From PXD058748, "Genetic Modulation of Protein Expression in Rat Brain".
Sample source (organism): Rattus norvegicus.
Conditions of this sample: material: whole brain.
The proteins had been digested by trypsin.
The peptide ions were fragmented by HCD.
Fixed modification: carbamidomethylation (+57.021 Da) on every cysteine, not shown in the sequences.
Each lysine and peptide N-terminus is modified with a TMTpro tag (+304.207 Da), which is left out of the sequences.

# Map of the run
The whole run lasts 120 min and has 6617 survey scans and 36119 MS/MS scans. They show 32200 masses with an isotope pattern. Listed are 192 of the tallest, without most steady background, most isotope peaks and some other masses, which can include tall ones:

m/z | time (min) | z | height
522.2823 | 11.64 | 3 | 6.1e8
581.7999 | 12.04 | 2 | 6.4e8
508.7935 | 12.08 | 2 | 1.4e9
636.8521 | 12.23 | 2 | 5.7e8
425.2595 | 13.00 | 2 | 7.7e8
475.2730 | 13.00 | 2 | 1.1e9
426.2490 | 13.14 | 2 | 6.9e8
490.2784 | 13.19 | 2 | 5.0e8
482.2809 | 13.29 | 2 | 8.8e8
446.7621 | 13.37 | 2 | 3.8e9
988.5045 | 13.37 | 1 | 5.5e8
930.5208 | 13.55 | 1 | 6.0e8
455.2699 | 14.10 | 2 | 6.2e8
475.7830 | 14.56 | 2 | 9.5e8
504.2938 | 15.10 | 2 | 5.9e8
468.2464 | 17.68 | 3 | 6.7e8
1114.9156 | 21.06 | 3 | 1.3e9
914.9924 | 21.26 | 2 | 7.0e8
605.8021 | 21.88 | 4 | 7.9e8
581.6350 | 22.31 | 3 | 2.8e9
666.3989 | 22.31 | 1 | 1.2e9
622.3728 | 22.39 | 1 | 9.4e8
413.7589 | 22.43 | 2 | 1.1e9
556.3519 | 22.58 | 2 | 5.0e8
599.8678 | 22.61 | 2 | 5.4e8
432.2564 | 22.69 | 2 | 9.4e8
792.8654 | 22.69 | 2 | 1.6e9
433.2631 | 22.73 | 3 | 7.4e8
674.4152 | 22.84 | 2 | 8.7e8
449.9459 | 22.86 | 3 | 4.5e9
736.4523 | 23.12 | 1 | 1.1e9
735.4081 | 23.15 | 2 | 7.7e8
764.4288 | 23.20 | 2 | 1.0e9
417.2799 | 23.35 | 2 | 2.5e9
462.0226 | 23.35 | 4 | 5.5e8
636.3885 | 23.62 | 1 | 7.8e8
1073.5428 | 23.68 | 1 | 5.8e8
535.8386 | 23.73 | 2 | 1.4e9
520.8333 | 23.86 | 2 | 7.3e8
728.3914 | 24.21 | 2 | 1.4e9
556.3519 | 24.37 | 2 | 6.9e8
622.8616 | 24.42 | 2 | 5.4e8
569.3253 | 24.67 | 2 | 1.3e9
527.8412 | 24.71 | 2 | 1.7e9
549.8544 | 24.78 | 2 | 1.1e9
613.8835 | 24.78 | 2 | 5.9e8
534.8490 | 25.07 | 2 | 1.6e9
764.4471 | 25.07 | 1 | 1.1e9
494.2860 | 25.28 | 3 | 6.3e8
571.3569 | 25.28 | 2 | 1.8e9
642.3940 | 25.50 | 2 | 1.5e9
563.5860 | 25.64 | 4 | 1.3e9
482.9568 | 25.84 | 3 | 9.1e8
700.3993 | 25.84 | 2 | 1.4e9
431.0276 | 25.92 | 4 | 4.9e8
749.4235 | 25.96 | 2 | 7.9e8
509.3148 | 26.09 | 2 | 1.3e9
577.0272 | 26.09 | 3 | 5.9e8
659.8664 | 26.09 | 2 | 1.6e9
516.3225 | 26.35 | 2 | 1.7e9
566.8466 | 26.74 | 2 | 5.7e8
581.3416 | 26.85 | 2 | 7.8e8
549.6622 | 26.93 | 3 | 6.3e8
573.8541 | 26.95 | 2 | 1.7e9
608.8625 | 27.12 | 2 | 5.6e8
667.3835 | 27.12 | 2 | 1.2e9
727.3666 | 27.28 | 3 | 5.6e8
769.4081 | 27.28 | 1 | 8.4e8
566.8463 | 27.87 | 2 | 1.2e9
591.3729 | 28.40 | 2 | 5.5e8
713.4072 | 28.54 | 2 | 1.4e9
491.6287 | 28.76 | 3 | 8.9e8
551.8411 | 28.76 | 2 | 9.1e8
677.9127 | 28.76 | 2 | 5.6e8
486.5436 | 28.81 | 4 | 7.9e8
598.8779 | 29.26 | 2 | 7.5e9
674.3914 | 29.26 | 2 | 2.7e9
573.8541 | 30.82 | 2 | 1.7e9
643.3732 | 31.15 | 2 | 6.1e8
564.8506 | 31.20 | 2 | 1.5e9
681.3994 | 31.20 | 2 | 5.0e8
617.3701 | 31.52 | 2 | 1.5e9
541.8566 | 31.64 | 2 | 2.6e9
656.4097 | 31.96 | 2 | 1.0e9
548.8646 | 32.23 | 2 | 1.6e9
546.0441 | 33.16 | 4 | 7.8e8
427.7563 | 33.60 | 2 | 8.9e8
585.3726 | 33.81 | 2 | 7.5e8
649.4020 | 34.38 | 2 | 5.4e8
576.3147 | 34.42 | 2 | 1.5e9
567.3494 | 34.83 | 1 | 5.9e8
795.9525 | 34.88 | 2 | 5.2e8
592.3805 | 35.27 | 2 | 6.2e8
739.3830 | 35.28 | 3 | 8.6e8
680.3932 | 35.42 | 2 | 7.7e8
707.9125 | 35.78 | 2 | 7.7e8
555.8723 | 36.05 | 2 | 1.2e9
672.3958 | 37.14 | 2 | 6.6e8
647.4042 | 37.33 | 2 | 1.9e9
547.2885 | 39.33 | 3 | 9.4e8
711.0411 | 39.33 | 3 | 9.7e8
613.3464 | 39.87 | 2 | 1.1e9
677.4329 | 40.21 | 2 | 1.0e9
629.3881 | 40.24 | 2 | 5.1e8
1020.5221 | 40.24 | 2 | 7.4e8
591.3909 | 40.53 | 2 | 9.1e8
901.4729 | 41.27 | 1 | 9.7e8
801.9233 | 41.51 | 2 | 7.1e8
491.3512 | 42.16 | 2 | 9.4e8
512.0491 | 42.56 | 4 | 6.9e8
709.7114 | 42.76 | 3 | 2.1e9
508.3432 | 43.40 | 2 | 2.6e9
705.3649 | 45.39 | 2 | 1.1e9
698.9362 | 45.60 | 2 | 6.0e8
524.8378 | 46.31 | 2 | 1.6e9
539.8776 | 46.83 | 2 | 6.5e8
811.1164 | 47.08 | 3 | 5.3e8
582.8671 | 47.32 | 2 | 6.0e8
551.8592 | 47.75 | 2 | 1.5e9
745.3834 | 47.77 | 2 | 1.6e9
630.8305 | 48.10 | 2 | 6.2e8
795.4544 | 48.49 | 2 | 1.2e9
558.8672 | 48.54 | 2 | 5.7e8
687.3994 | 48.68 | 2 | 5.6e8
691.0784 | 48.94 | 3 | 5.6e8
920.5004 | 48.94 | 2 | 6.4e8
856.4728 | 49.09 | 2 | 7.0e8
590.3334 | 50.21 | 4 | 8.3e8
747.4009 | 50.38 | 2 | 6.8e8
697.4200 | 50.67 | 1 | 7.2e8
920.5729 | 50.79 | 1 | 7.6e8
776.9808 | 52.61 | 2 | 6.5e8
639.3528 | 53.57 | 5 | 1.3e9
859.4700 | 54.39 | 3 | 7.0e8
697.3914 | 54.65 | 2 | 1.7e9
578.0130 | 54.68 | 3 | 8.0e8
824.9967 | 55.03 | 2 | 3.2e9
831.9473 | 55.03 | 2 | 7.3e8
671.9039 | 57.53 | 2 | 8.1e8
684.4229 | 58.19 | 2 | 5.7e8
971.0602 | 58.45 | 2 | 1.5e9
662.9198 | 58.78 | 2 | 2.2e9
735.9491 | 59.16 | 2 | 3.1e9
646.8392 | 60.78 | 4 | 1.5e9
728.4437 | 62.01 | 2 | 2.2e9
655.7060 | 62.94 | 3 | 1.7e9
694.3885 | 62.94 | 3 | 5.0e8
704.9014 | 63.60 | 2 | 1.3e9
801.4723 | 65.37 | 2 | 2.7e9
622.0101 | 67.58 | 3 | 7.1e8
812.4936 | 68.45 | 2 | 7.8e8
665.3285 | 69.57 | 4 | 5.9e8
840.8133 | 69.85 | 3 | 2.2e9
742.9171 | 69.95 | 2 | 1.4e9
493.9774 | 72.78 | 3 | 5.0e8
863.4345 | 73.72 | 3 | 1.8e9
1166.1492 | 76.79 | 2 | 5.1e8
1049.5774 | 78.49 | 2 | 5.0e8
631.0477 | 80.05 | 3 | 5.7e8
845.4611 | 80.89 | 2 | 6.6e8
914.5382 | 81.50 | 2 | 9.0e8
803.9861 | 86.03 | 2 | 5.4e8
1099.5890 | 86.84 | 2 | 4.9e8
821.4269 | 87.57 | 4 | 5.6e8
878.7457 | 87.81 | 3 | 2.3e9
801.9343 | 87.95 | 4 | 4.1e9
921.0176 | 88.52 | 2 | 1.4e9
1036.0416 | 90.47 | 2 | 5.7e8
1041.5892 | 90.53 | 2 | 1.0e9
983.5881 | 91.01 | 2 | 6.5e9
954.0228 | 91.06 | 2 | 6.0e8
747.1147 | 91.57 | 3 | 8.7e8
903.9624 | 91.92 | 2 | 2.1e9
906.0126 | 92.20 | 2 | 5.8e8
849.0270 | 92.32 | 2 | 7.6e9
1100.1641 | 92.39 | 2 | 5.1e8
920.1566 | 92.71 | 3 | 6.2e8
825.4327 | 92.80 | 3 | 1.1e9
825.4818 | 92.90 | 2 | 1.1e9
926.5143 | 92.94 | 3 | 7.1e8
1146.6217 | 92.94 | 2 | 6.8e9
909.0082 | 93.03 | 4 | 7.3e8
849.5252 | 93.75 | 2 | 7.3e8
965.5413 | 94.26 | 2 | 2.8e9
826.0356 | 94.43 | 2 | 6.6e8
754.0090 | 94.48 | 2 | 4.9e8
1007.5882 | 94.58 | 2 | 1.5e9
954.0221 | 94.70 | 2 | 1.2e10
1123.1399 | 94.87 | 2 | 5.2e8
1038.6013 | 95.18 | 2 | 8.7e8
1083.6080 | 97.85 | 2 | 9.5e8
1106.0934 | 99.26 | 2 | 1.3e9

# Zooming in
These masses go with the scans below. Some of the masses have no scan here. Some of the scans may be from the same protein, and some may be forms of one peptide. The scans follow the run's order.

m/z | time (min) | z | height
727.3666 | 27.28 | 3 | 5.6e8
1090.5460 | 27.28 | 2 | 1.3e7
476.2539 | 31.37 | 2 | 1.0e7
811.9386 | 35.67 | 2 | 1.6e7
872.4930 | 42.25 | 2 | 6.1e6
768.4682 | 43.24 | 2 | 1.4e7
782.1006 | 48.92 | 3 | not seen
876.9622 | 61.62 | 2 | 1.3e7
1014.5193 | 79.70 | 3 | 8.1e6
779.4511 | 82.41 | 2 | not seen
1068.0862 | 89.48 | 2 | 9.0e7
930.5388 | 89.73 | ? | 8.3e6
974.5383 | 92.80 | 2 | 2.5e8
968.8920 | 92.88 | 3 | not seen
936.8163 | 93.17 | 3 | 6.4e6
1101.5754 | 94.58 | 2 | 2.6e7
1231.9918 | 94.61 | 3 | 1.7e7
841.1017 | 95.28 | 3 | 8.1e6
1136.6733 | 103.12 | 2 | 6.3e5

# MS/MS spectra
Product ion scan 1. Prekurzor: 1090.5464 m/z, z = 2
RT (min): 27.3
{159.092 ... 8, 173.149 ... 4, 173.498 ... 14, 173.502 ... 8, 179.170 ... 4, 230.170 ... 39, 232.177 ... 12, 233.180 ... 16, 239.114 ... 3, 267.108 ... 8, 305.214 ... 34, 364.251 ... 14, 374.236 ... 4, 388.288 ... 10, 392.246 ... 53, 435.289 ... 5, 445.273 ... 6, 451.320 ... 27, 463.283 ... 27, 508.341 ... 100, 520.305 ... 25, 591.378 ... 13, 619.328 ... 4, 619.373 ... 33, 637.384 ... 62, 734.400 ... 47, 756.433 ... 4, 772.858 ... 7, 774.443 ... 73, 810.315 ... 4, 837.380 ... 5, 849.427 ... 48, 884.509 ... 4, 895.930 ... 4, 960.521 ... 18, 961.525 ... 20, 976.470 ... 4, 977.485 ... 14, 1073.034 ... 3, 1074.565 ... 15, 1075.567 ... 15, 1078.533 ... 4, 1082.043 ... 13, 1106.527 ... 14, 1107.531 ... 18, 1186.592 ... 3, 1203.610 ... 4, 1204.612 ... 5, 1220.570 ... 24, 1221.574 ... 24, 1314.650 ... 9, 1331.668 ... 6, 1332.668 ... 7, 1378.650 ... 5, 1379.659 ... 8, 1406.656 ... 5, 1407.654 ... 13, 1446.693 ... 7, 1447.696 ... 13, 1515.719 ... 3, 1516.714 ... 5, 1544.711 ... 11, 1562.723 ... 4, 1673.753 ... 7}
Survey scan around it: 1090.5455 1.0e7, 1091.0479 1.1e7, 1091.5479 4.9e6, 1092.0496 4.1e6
Top hit: SAGVDDQENWHEGK, 99%
From: Cytosol aminopeptidase (Lap3, Q68FS4)
Peak annotations:
* 508.341 = y2
* 774.443 = y4
* 637.384 = y3
* 392.246 = b1
* 849.427 = b6
* 734.400 = b5
* 305.214 = intact tag
* 619.373 = b4
* 463.283 = b2
* 451.320 = y1
* 520.305 = b3
* 1221.574 = b9 iso1
* 1220.570 = b9
* 961.525 = y5 iso1
* 1107.531 = b8 iso1
* 960.521 = y5
* 1075.567 = y6 iso1
* 1074.565 = y6
* 1106.527 = b8
* 364.251 = a1
* 977.485 = b7
* 1082.043 = precursor-NH3^2+
* 591.378 = a4
* 1314.650 = y8-NH3
* 1379.659 = a10 iso1
* 267.108 = int(HE)
* 159.092 = immonium W
* 1446.693 = y9
* 1332.668 = y8 iso1
* 1331.668 = y8
* 445.273 = b2-H2O
* 1378.650 = a10
* 1406.656 = b10
* 1204.612 = y7 iso1
* 435.289 = a2
* 1078.533 = a8
* 1203.610 = y7
* 756.433 = y4-H2O
* 239.114 = int(HE-CO)

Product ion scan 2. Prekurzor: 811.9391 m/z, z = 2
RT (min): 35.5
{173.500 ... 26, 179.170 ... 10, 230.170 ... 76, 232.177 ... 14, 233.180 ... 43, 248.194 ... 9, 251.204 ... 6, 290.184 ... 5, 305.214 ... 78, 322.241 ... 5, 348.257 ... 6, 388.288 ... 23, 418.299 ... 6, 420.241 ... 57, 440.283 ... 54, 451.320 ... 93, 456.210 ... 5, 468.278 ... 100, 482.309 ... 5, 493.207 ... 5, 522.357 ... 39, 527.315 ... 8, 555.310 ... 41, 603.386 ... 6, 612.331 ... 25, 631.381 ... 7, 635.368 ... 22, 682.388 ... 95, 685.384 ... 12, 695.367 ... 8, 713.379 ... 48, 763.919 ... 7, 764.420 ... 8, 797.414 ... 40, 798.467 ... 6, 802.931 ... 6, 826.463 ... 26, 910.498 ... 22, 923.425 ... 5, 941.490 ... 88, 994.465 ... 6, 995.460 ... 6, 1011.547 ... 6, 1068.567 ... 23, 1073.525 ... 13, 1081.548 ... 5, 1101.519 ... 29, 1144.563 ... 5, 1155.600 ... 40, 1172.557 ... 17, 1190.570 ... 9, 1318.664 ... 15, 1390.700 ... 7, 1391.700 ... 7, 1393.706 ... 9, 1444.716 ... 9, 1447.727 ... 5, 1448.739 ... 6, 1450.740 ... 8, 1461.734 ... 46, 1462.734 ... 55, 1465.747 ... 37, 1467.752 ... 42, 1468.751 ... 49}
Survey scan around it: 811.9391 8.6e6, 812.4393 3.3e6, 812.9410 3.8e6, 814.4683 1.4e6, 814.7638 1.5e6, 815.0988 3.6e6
Top hit: YSGTLDCAK, 99%
From: Mitochondrial carnitine/acylcarnitine carrier protein (Slc25a20, P97521)
Peak annotations:
* 468.278 = b1
* 682.388 = y3
* 451.320 = y1
* 941.490 = b6
* 305.214 = intact tag
* 440.283 = a1
* 713.379 = b4
* 555.310 = b2
* 797.414 = y4
* 1155.600 = y8
* 522.357 = y2
* 1101.519 = b7
* 826.463 = b5
* 612.331 = b3
* 1068.567 = y7
* 910.498 = y5
* 1172.557 = b8
* 1073.525 = a7
* 685.384 = a4
* 695.367 = b4-H2O
* 527.315 = a2
* 802.931 = precursor-H2O^2+
* 1011.547 = y6
* 798.467 = a5
* 1144.563 = a8

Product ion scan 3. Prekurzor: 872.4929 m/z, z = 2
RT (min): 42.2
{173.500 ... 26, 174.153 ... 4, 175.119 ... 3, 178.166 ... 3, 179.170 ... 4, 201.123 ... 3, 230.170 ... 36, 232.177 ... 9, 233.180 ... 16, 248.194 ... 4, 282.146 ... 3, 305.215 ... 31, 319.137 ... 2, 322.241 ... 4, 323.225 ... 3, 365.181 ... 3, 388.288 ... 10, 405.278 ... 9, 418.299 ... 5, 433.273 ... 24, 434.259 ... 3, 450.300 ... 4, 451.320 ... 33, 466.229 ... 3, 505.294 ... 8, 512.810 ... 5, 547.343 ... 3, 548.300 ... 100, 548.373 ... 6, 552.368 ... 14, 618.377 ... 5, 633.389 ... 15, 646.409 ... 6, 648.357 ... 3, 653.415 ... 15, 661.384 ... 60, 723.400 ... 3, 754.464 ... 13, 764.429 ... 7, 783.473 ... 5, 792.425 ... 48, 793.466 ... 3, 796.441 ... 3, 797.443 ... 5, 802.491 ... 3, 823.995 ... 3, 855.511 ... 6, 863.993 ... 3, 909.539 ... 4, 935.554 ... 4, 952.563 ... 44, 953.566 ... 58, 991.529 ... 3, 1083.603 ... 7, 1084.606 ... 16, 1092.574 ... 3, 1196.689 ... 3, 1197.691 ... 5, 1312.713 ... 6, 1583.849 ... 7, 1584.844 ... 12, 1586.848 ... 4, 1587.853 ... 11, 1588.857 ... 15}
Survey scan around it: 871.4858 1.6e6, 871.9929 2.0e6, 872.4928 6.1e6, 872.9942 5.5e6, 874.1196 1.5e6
Top hit: QDIMPTTTTK, 99%
From: Stonin-2 (Ston2, D4AB66)
Peak annotations:
* 548.300 = b2
* 661.384 = b3
* 792.425 = b4
* 952.563 = y6
* 451.320 = y1
* 305.215 = intact tag
* 433.273 = b1
* 653.415 = y3
* 633.389 = a3
* 552.368 = y2
* 754.464 = y4
* 405.278 = a1
* 764.429 = a4
* 1083.603 = y7
* 855.511 = y5
* 1196.689 = y8

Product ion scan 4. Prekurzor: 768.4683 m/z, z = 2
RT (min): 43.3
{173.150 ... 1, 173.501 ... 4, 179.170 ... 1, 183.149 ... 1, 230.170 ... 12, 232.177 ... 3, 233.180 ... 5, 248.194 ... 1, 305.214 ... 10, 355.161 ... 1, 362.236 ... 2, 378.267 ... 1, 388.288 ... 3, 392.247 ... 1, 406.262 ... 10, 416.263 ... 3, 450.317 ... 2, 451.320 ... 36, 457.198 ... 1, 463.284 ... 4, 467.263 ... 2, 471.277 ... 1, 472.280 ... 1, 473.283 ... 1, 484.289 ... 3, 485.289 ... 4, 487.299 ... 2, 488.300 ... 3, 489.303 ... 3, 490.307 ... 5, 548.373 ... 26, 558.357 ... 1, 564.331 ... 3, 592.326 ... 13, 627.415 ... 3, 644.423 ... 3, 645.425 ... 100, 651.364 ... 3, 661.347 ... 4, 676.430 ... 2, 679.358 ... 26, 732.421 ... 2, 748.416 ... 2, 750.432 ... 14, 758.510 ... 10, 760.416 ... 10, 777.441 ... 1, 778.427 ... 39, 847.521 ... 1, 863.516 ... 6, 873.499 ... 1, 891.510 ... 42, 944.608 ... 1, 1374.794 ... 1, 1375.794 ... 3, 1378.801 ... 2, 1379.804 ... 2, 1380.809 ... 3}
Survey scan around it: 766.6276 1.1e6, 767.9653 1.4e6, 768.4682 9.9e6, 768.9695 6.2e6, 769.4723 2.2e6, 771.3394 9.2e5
Top hit: TGESVLPPK, 99%
From: Proline-rich coiled-coil 2C (Prrc2c, A0ABK0LXS5)
Peak annotations:
* 645.425 = y3
* 891.510 = b6
* 778.427 = b5
* 451.320 = y1
* 679.358 = b4
* 548.373 = y2
* 750.432 = a5
* 592.326 = b3
* 406.262 = b1
* 758.510 = y4
* 305.214 = intact tag
* 760.416 = b5-H2O
* 863.516 = a6
* 661.347 = b4-H2O
* 463.284 = b2
* 651.364 = a4
* 627.415 = y3-H2O
* 564.331 = a3
* 873.499 = b6-H2O
* 378.267 = a1
* 944.608 = y6

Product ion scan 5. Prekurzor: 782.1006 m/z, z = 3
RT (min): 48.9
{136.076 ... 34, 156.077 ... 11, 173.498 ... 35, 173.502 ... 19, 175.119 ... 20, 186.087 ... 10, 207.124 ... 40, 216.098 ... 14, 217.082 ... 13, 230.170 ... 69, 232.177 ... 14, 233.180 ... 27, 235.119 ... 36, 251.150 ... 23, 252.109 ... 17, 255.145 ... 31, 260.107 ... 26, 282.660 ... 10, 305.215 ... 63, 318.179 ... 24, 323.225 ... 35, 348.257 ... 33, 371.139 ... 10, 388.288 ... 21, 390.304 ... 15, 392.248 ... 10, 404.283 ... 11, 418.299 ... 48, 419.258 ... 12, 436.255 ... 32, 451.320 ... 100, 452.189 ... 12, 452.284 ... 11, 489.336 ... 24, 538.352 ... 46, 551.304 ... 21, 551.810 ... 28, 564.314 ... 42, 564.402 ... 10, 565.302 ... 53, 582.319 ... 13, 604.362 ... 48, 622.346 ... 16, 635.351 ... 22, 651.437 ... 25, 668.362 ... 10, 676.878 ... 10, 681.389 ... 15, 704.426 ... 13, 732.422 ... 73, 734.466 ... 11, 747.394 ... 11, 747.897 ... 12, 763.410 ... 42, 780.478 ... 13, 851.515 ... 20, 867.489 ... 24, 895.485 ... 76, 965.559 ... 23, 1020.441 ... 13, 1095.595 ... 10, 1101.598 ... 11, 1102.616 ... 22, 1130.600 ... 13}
Top hit: LADQYPHLHNAELSK, 99%
From: Transcription factor SOX-10 (Sox10, O55170) (or a close relative)
Peak annotations:
* 451.320 = y1
* 895.485 = b5
* 732.422 = b4
* 305.215 = intact tag
* 565.302 = b7^2+
* 604.362 = b3
* 418.299 = b1
* 538.352 = y2
* 207.124 = int(PH-CO)
* 235.119 = int(PH)
* 136.076 = immonium Y
* 551.810 = y7^2+
* 651.437 = y3
* 489.336 = b2
* 867.489 = a5
* 965.559 = y6
* 251.150 = int(HL)
* 1102.616 = y7
* 851.515 = y5
* 252.109 = int(HN)
* 390.304 = a1
* 780.478 = y4
* 704.426 = a4
* 452.189 = int(HNAE)
* 747.897 = b10^2+ iso1
* 747.394 = b10^2+
* 676.878 = y9^2+
* 186.087 = int(NA)

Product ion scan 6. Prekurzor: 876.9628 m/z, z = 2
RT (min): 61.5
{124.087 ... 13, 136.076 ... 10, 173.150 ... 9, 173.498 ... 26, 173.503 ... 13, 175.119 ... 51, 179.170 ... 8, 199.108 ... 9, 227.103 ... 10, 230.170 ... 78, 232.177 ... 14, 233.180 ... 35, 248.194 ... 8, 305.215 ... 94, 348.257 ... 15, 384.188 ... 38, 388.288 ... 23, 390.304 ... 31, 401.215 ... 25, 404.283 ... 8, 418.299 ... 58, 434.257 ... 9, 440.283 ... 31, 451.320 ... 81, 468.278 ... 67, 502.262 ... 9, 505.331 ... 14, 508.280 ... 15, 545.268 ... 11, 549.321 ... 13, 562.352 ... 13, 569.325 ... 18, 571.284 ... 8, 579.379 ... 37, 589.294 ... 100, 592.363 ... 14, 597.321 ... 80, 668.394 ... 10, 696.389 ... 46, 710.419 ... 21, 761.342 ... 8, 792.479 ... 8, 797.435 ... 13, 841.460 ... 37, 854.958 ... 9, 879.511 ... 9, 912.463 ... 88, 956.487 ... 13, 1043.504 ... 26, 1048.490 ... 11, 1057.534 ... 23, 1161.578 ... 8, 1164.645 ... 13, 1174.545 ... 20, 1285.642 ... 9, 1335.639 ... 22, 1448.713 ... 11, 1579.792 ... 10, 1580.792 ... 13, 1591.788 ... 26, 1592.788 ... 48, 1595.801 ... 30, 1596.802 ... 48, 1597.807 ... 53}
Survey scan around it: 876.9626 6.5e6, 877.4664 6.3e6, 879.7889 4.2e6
Top hit: LSSLSSLGDSTPER, 90%
From: Rho guanine nucleotide exchange factor 11 (Arhgef11, Q9ES67)
Peak annotations:
* 589.294 = y5
* 305.215 = intact tag
* 418.299 = b1
* 175.119 = y1
* 384.188 = y3-NH3
* 390.304 = a1
* 401.215 = y3
* 1335.639 = y13
* 592.363 = b3
* 505.331 = b2
* 1164.645 = b9
* 1048.490 = y10
* 502.262 = y4
* 879.511 = b6
* 1161.578 = y11
* 792.479 = b5
* 761.342 = y7
* 571.284 = y5-H2O

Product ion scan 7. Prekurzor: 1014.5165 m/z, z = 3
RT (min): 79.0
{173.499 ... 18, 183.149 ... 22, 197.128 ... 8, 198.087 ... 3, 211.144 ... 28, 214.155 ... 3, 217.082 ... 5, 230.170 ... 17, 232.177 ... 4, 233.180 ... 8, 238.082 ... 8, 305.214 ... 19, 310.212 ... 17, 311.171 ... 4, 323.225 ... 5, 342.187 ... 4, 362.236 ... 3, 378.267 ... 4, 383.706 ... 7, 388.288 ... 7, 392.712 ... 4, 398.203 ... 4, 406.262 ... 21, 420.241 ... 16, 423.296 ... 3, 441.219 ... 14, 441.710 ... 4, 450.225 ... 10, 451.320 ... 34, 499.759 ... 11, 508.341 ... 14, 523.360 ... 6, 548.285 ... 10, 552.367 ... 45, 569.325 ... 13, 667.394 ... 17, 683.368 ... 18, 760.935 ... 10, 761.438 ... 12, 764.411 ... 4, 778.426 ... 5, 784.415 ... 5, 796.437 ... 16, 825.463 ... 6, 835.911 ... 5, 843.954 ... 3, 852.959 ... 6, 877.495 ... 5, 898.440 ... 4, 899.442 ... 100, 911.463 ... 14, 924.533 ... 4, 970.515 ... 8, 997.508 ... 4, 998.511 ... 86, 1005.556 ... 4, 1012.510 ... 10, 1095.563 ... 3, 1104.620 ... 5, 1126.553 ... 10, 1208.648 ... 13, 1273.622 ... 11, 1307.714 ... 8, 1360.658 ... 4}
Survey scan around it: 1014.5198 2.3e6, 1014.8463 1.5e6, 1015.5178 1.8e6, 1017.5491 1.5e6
Top hit: TYNTDVPLVLM[Oxidation]NSFNTDEDTK, 99%
From: UTP--glucose-1-phosphate uridylyltransferase (Ugp2, A0A9K3Y8H8)
Peak annotations:
* 899.442 = b5
* 998.511 = b6
* 552.367 = y2
* 451.320 = y1
* 211.144 = int(PL)
* 183.149 = int(PL-CO)
* 406.262 = b1
* 305.214 = intact tag
* 683.368 = b3
* 667.394 = y3
* 310.212 = int(VPL)
* 796.437 = y4
* 911.463 = y5
* 1208.648 = b8
* 569.325 = b2
* 1273.622 = y8
* 1012.510 = y6
* 1126.553 = y7
* 970.515 = a6
* 1307.714 = b9
* 197.128 = int(VP)
* 784.415 = b4
* 217.082 = int(TD)
* 778.426 = y4-H2O
* 378.267 = a1
* 1360.658 = y9
* 1095.563 = b7
* 423.296 = int(PLVL)

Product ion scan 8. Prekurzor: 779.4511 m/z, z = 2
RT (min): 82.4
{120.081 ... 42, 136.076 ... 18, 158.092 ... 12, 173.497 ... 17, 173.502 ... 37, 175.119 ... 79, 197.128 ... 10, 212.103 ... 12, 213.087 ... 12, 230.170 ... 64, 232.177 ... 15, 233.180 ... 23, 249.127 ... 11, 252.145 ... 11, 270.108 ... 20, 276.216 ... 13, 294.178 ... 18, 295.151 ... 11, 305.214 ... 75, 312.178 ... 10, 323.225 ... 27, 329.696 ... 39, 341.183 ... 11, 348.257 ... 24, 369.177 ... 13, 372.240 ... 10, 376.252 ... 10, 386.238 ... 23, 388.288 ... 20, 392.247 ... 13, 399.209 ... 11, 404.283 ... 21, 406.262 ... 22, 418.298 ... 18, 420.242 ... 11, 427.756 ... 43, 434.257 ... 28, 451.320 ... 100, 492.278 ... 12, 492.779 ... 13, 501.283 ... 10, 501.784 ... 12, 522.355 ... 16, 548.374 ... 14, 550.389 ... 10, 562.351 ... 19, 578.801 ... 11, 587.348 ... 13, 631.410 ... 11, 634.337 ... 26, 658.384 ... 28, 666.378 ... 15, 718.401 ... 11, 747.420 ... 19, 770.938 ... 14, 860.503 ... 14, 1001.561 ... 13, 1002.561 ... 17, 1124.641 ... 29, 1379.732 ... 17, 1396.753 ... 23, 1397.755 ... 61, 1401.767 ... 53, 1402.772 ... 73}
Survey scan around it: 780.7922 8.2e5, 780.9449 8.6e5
Top hit: EAEILSVLSHR, 99%
From: Mitogen-activated protein kinase kinase kinase 20 (Map3k20, D4AE17)
Peak annotations:
* 175.119 = y1
* 305.214 = intact tag
* 1124.641 = y10
* 434.257 = b1
* 634.337 = b3
* 406.262 = a1
* 747.420 = b4
* 770.938 = precursor-NH3^2+
* 860.503 = b5
* 158.092 = y1-NH3
* 295.151 = y2-NH3
* 399.209 = y3
* 312.178 = y2

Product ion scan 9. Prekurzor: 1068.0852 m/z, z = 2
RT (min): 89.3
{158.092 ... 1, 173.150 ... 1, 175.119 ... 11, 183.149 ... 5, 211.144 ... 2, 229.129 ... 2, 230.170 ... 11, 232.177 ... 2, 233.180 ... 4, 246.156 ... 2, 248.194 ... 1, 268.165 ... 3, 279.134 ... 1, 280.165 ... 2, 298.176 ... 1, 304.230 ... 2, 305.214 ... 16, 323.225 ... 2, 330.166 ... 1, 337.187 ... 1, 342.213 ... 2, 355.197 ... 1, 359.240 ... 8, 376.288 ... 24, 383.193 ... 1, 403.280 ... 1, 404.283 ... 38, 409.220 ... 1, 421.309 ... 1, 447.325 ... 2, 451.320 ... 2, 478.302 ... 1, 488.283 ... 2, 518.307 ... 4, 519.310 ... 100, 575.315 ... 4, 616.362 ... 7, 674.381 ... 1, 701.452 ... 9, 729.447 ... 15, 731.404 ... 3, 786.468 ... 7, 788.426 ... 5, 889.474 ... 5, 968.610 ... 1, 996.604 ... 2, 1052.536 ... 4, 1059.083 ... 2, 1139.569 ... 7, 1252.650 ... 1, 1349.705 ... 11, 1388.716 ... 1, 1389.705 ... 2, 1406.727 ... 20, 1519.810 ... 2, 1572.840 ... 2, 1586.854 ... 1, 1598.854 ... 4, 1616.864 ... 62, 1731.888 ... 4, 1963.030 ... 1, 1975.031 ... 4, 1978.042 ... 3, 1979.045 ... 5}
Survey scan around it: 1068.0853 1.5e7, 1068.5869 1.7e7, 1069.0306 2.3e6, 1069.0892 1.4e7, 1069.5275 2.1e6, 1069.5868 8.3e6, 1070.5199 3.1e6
Top hit: VDPIGPLSYTGGVSELAR, 99%
From: Dmx-like 2 (Dmxl2, F1M3W5)
Peak annotations:
* 519.310 = b2
* 1616.864 = y16
* 404.283 = b1
* 376.288 = a1
* 1406.727 = y14
* 305.214 = intact tag
* 729.447 = b4
* 175.119 = y1
* 1349.705 = y13
* 701.452 = a4
* 359.240 = y3
* 786.468 = b5
* 616.362 = b3
* 1139.569 = y11
* 889.474 = y9
* 788.426 = y8
* 183.149 = int(PI-CO)
* 1052.536 = y10
* 1598.854 = y16-H2O
* 1731.888 = y17
* 575.315 = y5
* 731.404 = y7
* 268.165 = int(PIG)
* 246.156 = y2
* 1389.705 = y14-NH3
* 211.144 = int(PI)
* 996.604 = b7
* 229.129 = y2-NH3
* 1059.083 = precursor-H2O^2+
* 342.213 = y3-NH3
* 1519.810 = y15
* 488.283 = y4
* 280.165 = int(PLS-H2O)
* 158.092 = y1-NH3
* 383.193 = int(DPIG)
* 1388.716 = y14-H2O
* 478.302 = int(PIGPL)
* 674.381 = y6
* 355.197 = int(GPLS)
* 1252.650 = y12
* 298.176 = int(PLS)
* 968.610 = a7
* 330.166 = int(SEL)

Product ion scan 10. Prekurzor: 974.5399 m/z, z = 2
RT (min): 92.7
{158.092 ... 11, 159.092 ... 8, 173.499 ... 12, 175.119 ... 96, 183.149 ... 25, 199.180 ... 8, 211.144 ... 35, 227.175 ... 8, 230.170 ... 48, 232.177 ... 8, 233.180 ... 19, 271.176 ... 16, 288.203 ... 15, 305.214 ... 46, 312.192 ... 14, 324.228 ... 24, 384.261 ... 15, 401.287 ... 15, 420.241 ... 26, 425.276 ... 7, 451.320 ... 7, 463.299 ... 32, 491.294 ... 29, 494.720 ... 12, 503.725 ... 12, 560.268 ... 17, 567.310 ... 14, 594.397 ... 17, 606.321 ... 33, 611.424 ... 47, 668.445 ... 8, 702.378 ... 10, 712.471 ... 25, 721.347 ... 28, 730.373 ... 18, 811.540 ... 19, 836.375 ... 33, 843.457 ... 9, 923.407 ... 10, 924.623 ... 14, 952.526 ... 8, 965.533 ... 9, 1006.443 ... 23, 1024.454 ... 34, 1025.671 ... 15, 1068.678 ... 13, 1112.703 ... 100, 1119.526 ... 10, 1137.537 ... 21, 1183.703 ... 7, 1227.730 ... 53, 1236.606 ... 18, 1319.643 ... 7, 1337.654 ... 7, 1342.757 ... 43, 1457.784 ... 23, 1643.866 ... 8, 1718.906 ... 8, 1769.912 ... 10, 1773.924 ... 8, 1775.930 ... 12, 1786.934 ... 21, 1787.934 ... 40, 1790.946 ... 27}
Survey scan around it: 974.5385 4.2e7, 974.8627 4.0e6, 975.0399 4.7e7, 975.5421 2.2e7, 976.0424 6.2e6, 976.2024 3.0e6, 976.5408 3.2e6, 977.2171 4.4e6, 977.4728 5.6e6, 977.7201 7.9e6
Top hit: WDDDSTIVTPIILR, 99%
From: 1-phosphatidylinositol 4,5-bisphosphate phosphodiesterase beta-1 (Plcb1, P10687)
Peak annotations:
* 1112.703 = y10
* 175.119 = y1
* 1227.730 = y11
* 611.424 = y5
* 305.214 = intact tag
* 1342.757 = y12
* 211.144 = int(PI)
* 1024.454 = b6
* 606.321 = b2
* 836.375 = b4
* 463.299 = a1
* 491.294 = b1
* 721.347 = b3
* 712.471 = y6
* 183.149 = int(PI-CO)
* 324.228 = int(PII)
* 1457.784 = y13
* 1006.443 = b6-H2O
* 1137.537 = b7
* 811.540 = y7
* 1236.606 = b8
* 594.397 = y5-NH3
* 271.176 = y2-NH3
* 384.261 = y3-NH3
* 401.287 = y3
* 288.203 = y2
* 1025.671 = y9
* 312.192 = int(TPI)
* 924.623 = y8
* 158.092 = y1-NH3
* 923.407 = b5
* 1119.526 = b7-H2O
* 965.533 = precursor-H2O^2+
* 199.180 = int(II-CO)
* 159.092 = immonium W
* 227.175 = int(II)
* 1319.643 = b9-H2O
* 425.276 = int(TPII)
* 1337.654 = b9

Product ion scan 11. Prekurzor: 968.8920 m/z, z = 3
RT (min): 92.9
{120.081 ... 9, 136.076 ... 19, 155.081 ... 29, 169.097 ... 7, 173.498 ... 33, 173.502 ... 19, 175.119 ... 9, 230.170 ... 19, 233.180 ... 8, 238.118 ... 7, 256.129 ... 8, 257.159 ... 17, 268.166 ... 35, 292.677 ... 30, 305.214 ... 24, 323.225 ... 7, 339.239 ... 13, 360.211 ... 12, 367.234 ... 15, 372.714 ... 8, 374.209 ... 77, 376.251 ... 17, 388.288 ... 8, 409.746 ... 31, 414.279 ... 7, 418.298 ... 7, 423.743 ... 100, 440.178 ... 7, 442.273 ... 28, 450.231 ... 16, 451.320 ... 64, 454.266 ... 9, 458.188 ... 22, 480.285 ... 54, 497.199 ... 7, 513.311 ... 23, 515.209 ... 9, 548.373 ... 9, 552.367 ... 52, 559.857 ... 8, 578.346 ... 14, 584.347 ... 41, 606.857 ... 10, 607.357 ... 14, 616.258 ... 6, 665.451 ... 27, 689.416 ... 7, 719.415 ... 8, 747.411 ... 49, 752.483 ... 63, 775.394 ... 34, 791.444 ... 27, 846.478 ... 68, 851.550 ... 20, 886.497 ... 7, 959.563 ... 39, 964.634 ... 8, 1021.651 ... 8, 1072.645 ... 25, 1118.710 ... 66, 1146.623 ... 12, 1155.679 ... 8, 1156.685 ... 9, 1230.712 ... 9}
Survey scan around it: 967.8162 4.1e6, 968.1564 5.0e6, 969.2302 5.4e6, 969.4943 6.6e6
Top hit: HAAYVLLTGPASSDVPGLVSLTK, 99%
From: Protein FAM234A (Fam234a, Q5M7W6)
Peak annotations:
* 423.743 = b5^2+
* 374.209 = b4^2+
* 846.478 = b5
* 1118.710 = y8
* 451.320 = y1
* 752.483 = y4
* 480.285 = b6^2+
* 552.367 = y2
* 747.411 = b4
* 584.347 = b3
* 959.563 = b6
* 268.166 = int(PGL)
* 292.677 = b3^2+
* 155.081 = int(GP)
* 442.273 = b1
* 665.451 = y3
* 1072.645 = b7
* 305.214 = intact tag
* 513.311 = b2
* 458.188 = int(PASSD)
* 851.550 = y5
* 136.076 = immonium Y
* 257.159 = b2^2+
* 367.234 = int(VPGL)
* 578.346 = b8-H2O^2+
* 607.357 = b9-H2O^2+ iso1
* 606.857 = b9-H2O^2+
* 1230.712 = b9
* 1156.685 = b8-H2O iso1
* 454.266 = int(PGLVS)
* 964.634 = y6
* 559.857 = y8^2+
* 1021.651 = y7
* 256.129 = int(TGP)
* 719.415 = a4
* 1155.679 = b8-H2O
* 238.118 = int(TGP-H2O)
* 169.097 = int(PA)
* 414.279 = a1

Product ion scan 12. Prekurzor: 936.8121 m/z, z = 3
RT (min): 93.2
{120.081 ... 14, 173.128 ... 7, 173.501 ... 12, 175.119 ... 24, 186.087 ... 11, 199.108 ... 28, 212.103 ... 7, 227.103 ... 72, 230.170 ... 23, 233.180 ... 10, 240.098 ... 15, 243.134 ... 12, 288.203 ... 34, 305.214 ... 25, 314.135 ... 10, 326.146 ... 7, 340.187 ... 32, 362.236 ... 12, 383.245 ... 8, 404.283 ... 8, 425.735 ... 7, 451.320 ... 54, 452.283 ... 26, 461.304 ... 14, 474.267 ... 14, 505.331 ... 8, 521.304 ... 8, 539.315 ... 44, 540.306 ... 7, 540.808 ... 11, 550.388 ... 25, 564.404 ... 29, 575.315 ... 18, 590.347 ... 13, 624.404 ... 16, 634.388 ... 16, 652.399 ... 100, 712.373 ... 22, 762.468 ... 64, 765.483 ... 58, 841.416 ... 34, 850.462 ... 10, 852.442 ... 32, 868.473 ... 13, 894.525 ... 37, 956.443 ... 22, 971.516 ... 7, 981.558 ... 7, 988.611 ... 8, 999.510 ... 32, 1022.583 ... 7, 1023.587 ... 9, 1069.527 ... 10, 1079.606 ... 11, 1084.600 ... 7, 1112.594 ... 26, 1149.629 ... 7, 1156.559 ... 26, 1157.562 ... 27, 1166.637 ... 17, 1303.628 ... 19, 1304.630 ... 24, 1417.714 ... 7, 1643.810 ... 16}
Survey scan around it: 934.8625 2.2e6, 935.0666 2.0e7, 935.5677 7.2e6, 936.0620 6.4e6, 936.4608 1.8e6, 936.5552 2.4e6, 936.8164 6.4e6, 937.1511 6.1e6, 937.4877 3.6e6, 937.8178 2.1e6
Top hit: FSILEQGSPELFSIDEHTGEIR, 90%
From: Cadherin-15 (Cdh15, Q75NI5)
Peak annotations:
* 652.399 = b3
* 227.103 = int(PE)
* 765.483 = b4
* 539.315 = b2
* 894.525 = b5
* 841.416 = y7
* 288.203 = y2
* 340.187 = int(PEL)
* 199.108 = int(PE-CO)
* 1157.562 = y10 iso1
* 452.283 = b1
* 1156.559 = y10
* 305.214 = intact tag
* 175.119 = y1
* 1304.630 = y11 iso1
* 956.443 = y8
* 712.373 = y6
* 1303.628 = y11
* 575.315 = y5
* 1166.637 = b8
* 624.404 = a3
* 634.388 = b3-H2O
* 120.081 = immonium F
* 474.267 = y4
* 243.134 = int(LE)
* 1079.606 = b7
* 186.087 = int(QG)
* 314.135 = int(SPE)
* 1069.527 = y9
* 1023.587 = b6 iso1
* 521.304 = b2-H2O
* 1022.583 = b6

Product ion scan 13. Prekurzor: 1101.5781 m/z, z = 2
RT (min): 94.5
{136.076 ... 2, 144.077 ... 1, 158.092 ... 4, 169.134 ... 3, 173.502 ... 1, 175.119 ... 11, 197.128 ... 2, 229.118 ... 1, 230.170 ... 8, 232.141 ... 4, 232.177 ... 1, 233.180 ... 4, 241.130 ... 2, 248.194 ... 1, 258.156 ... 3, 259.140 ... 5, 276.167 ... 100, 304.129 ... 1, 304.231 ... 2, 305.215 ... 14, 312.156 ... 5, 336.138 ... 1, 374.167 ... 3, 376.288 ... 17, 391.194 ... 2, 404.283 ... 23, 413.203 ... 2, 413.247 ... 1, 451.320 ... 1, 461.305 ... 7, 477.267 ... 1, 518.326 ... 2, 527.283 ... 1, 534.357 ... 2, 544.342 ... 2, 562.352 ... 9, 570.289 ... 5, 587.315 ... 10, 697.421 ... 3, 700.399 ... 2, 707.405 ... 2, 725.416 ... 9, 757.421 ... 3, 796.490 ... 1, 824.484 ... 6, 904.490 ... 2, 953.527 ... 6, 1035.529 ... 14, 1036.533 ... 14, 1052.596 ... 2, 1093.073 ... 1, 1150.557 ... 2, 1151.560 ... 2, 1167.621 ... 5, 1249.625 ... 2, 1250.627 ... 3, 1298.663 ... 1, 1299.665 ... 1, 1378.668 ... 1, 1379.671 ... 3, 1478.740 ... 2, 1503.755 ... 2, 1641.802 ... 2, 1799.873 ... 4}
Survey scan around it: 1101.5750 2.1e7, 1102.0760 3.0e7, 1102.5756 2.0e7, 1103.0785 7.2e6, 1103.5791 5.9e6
Top hit: VGTYVEVDMFGLPVDTR, 99%
From: 1-phosphatidylinositol 4,5-bisphosphate phosphodiesterase beta-1 (Plcb1, P10687)
Peak annotations:
* 276.167 = y2
* 404.283 = b1
* 376.288 = a1
* 305.215 = intact tag
* 1036.533 = y9 iso1
* 1035.529 = y9
* 175.119 = y1
* 587.315 = y5
* 562.352 = b3
* 725.416 = b4
* 461.305 = b2
* 824.484 = b5
* 953.527 = b6
* 1167.621 = b8
* 570.289 = y5-NH3
* 259.140 = y2-NH3
* 312.156 = int(PVD)
* 158.092 = y1-NH3
* 374.167 = y3-NH3
* 757.421 = y7
* 1250.627 = y11 iso1
* 169.134 = int(PV-CO)
* 697.421 = a4
* 258.156 = y2-H2O
* 534.357 = a3
* 1052.596 = b7
* 904.490 = y8
* 391.194 = y3
* 1249.625 = y11
* 197.128 = int(PV)
* 1151.560 = y10 iso1
* 707.405 = b4-H2O
* 1150.557 = y10
* 700.399 = y6
* 544.342 = b3-H2O
* 136.076 = immonium Y
* 413.203 = int(PVDT)
* 1299.665 = b9 iso1
* 336.138 = int(MFG)
* 1378.668 = y12
* 1093.073 = precursor-NH3^2+
* 796.490 = a5
* 1298.663 = b9
* 229.118 = int(VE)

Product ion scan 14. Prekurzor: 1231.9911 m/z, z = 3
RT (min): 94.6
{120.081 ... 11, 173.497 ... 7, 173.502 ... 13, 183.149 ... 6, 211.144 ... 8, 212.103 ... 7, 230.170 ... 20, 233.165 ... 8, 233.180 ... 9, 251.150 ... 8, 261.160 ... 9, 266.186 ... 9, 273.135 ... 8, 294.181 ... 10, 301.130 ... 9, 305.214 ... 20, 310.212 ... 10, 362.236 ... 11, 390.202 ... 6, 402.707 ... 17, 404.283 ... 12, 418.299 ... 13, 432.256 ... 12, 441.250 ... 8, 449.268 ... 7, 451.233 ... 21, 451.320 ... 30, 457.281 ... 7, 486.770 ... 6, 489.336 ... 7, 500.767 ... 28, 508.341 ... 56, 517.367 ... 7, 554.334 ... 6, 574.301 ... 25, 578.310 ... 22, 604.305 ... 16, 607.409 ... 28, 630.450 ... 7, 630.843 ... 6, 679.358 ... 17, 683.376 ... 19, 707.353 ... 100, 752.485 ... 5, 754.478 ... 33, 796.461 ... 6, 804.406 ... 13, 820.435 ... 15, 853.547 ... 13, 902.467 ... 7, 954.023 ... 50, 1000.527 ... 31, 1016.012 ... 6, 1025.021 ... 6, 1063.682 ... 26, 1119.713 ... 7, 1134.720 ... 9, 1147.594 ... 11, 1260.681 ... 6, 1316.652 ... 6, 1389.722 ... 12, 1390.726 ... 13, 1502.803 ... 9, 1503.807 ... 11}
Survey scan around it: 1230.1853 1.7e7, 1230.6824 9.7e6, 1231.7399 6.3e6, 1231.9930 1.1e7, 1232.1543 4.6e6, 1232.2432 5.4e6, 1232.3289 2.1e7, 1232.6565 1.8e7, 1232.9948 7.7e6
Top hit: GSEEPPVFLEIHYTGSPNATEAPLVFVGK, 99%
From: Cytosol aminopeptidase (Lap3, Q68FS4)
Peak annotations:
* 707.353 = b4
* 508.341 = y2
* 754.478 = y4
* 1000.527 = b7
* 451.320 = y1
* 607.409 = y3
* 1063.682 = y7
* 578.310 = b3
* 305.214 = intact tag
* 683.376 = int(PPVFLE)
* 679.358 = a4
* 820.435 = b12^2+
* 1390.726 = b10 iso1
* 853.547 = y5
* 804.406 = b5
* 1389.722 = b10
* 362.236 = b1
* 1147.594 = b8
* 120.081 = immonium F
* 1503.807 = b11 iso1
* 294.181 = int(PPV)
* 310.212 = int(PLV)
* 301.130 = int(HY)
* 261.160 = int(FL)
* 1134.720 = y8
* 1502.803 = b11
* 233.165 = int(FL-CO)
* 211.144 = int(PL)
* 441.250 = int(PPVF)
* 251.150 = int(IH)
* 273.135 = int(HY-CO)
* 449.268 = b2
* 212.103 = int(PN)
* 457.281 = int(PVFL)
* 390.202 = int(FLE)
* 554.334 = int(PPVFL)
* 183.149 = int(PL-CO)
* 1260.681 = b9

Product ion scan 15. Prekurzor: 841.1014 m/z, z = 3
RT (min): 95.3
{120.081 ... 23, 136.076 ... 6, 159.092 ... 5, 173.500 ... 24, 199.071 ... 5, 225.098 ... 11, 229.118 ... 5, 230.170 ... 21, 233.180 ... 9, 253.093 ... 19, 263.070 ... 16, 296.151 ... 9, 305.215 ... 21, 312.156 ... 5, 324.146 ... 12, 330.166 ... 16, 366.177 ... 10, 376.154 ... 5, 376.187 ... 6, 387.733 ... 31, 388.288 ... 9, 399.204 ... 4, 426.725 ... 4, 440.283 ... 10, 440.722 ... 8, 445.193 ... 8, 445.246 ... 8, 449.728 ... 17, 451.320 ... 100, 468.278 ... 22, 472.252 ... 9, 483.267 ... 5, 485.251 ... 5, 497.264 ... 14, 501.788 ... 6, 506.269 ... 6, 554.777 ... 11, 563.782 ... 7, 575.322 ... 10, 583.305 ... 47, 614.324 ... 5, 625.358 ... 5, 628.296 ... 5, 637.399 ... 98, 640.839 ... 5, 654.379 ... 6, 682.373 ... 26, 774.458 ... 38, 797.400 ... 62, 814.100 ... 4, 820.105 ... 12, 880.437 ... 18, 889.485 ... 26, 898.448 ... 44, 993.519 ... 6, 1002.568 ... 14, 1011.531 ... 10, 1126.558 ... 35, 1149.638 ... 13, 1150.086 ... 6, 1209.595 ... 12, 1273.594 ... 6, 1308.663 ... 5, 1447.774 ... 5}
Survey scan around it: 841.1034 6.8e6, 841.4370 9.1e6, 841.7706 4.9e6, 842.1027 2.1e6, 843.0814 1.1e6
Top hit: YDVDTLDM[Oxidation]VFLDHWK, 99%
From: Catechol O-methyltransferase (Comt, P22734)
Peak annotations:
* 451.320 = y1
* 637.399 = y2
* 797.400 = b4
* 583.305 = b2
* 898.448 = b5
* 774.458 = y3
* 1126.558 = b7
* 387.733 = y3^2+
* 682.373 = b3
* 889.485 = y4
* 120.081 = immonium F
* 468.278 = b1
* 305.215 = intact tag
* 253.093 = int(DH)
* 880.437 = b5-H2O
* 263.070 = int(DM[Oxidation])
* 330.166 = int(DTL)
* 1002.568 = y5
* 1149.638 = y6
* 324.146 = int(HW)
* 1209.595 = b8-CH4SO
* 225.098 = int(DH-CO)
* 575.322 = y6^2+
* 440.283 = a1
* 1011.531 = b6
* 366.177 = int(LDH)
* 296.151 = int(HW-CO)
* 445.193 = int(DTLD)
* 445.246 = y4^2+
* 993.519 = b6-H2O
* 654.379 = a3
* 1273.594 = b8
* 136.076 = immonium Y
* 501.788 = y5^2+
* 376.187 = int(FLD)
* 1308.663 = b9-CH4SO
* 376.154 = int(LDM[Oxidation])
* 229.118 = int(LD)
* 159.092 = immonium W
* 312.156 = int(DTL-H2O)

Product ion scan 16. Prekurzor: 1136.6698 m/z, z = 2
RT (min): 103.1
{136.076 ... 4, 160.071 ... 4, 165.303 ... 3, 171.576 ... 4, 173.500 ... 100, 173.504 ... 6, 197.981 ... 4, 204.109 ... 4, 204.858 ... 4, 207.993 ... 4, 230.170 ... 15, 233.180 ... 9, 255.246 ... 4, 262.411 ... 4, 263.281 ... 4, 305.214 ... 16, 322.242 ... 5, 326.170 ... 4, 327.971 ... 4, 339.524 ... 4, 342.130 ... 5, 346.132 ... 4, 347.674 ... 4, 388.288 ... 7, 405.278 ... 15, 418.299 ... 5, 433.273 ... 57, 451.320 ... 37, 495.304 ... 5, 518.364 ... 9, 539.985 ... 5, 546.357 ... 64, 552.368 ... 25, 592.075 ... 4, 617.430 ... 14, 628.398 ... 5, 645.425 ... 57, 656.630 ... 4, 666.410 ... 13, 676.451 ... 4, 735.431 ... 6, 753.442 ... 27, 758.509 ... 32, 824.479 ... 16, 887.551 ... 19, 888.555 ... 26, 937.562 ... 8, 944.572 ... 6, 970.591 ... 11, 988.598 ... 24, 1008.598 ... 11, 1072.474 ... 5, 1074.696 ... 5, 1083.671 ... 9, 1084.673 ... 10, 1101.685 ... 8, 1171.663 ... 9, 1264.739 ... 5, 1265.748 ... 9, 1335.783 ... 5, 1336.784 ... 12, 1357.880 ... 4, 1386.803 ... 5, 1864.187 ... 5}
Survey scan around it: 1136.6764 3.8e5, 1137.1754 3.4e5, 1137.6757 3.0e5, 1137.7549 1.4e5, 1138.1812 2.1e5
Top hit: QLVLETLYALASNTK, 99%
From: DnaJ heat shock protein family (Hsp40) member C13 (Dnajc13, A0A8I6AFJ7)
Peak annotations:
* 546.357 = b2
* 433.273 = b1
* 645.425 = b3
* 451.320 = y1
* 758.509 = b4
* 753.442 = y4
* 552.368 = y2
* 988.598 = b6
* 887.551 = b5
* 824.479 = y5
* 305.214 = intact tag
* 405.278 = a1
* 617.430 = a3
* 666.410 = y3
* 1008.598 = y7
* 970.591 = b6-H2O
* 1084.673 = b7-H2O iso1
* 518.364 = a2
* 1083.671 = b7-H2O
* 1171.663 = y8
* 937.562 = y6
* 1101.685 = b7
* 735.431 = y4-H2O
* 1264.739 = b8
* 1335.783 = b9
* 628.398 = b3-NH3
* 136.076 = immonium Y

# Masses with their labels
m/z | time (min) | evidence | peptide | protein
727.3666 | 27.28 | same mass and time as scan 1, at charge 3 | SAGVDDQENWHEGK | Lap3
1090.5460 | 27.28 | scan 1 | SAGVDDQENWHEGK | Lap3
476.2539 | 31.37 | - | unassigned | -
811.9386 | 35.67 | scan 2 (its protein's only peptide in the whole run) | YSGTLDCAK | Slc25a20 (rests on one peptide)
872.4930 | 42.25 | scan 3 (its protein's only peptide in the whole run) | QDIMPTTTTK | Ston2 (rests on one peptide)
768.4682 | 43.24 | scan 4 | TGESVLPPK | Prrc2c
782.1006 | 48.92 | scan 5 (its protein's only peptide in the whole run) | LADQYPHLHNAELSK | Sox10 (or a close relative) (rests on one peptide)
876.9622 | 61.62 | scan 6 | LSSLSSLGDSTPER | Arhgef11
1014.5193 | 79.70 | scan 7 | TYNTDVPLVLM[Oxidation]NSFNTDEDTK | Ugp2
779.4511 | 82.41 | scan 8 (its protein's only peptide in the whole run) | EAEILSVLSHR | Map3k20 (rests on one peptide)
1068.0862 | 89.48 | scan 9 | VDPIGPLSYTGGVSELAR | Dmxl2
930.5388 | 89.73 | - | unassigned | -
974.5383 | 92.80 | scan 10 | WDDDSTIVTPIILR | Plcb1
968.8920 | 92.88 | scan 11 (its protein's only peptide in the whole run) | HAAYVLLTGPASSDVPGLVSLTK | Fam234a (rests on one peptide)
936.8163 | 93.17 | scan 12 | FSILEQGSPELFSIDEHTGEIR | Cdh15
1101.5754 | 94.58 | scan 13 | VGTYVEVDMFGLPVDTR | Plcb1
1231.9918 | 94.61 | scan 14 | GSEEPPVFLEIHYTGSPNATEAPLVFVGK | Lap3
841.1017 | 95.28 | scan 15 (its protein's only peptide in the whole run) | YDVDTLDM[Oxidation]VFLDHWK | Comt (rests on one peptide)
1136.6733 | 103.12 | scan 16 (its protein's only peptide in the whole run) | QLVLETLYALASNTK | Dnajc13 (rests on one peptide)

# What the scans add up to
- Scans 1 and 14: 2 peptides of Cytosol aminopeptidase (Lap3, Q68FS4). These scans cover residues 105-118 and 254-282 of its 519 residues.
- Scans 10 and 13: 2 peptides of 1-phosphatidylinositol 4,5-bisphosphate phosphodiesterase beta-1 (Plcb1, P10687). These scans cover residues 31-44 and 693-709 of its 1216 residues.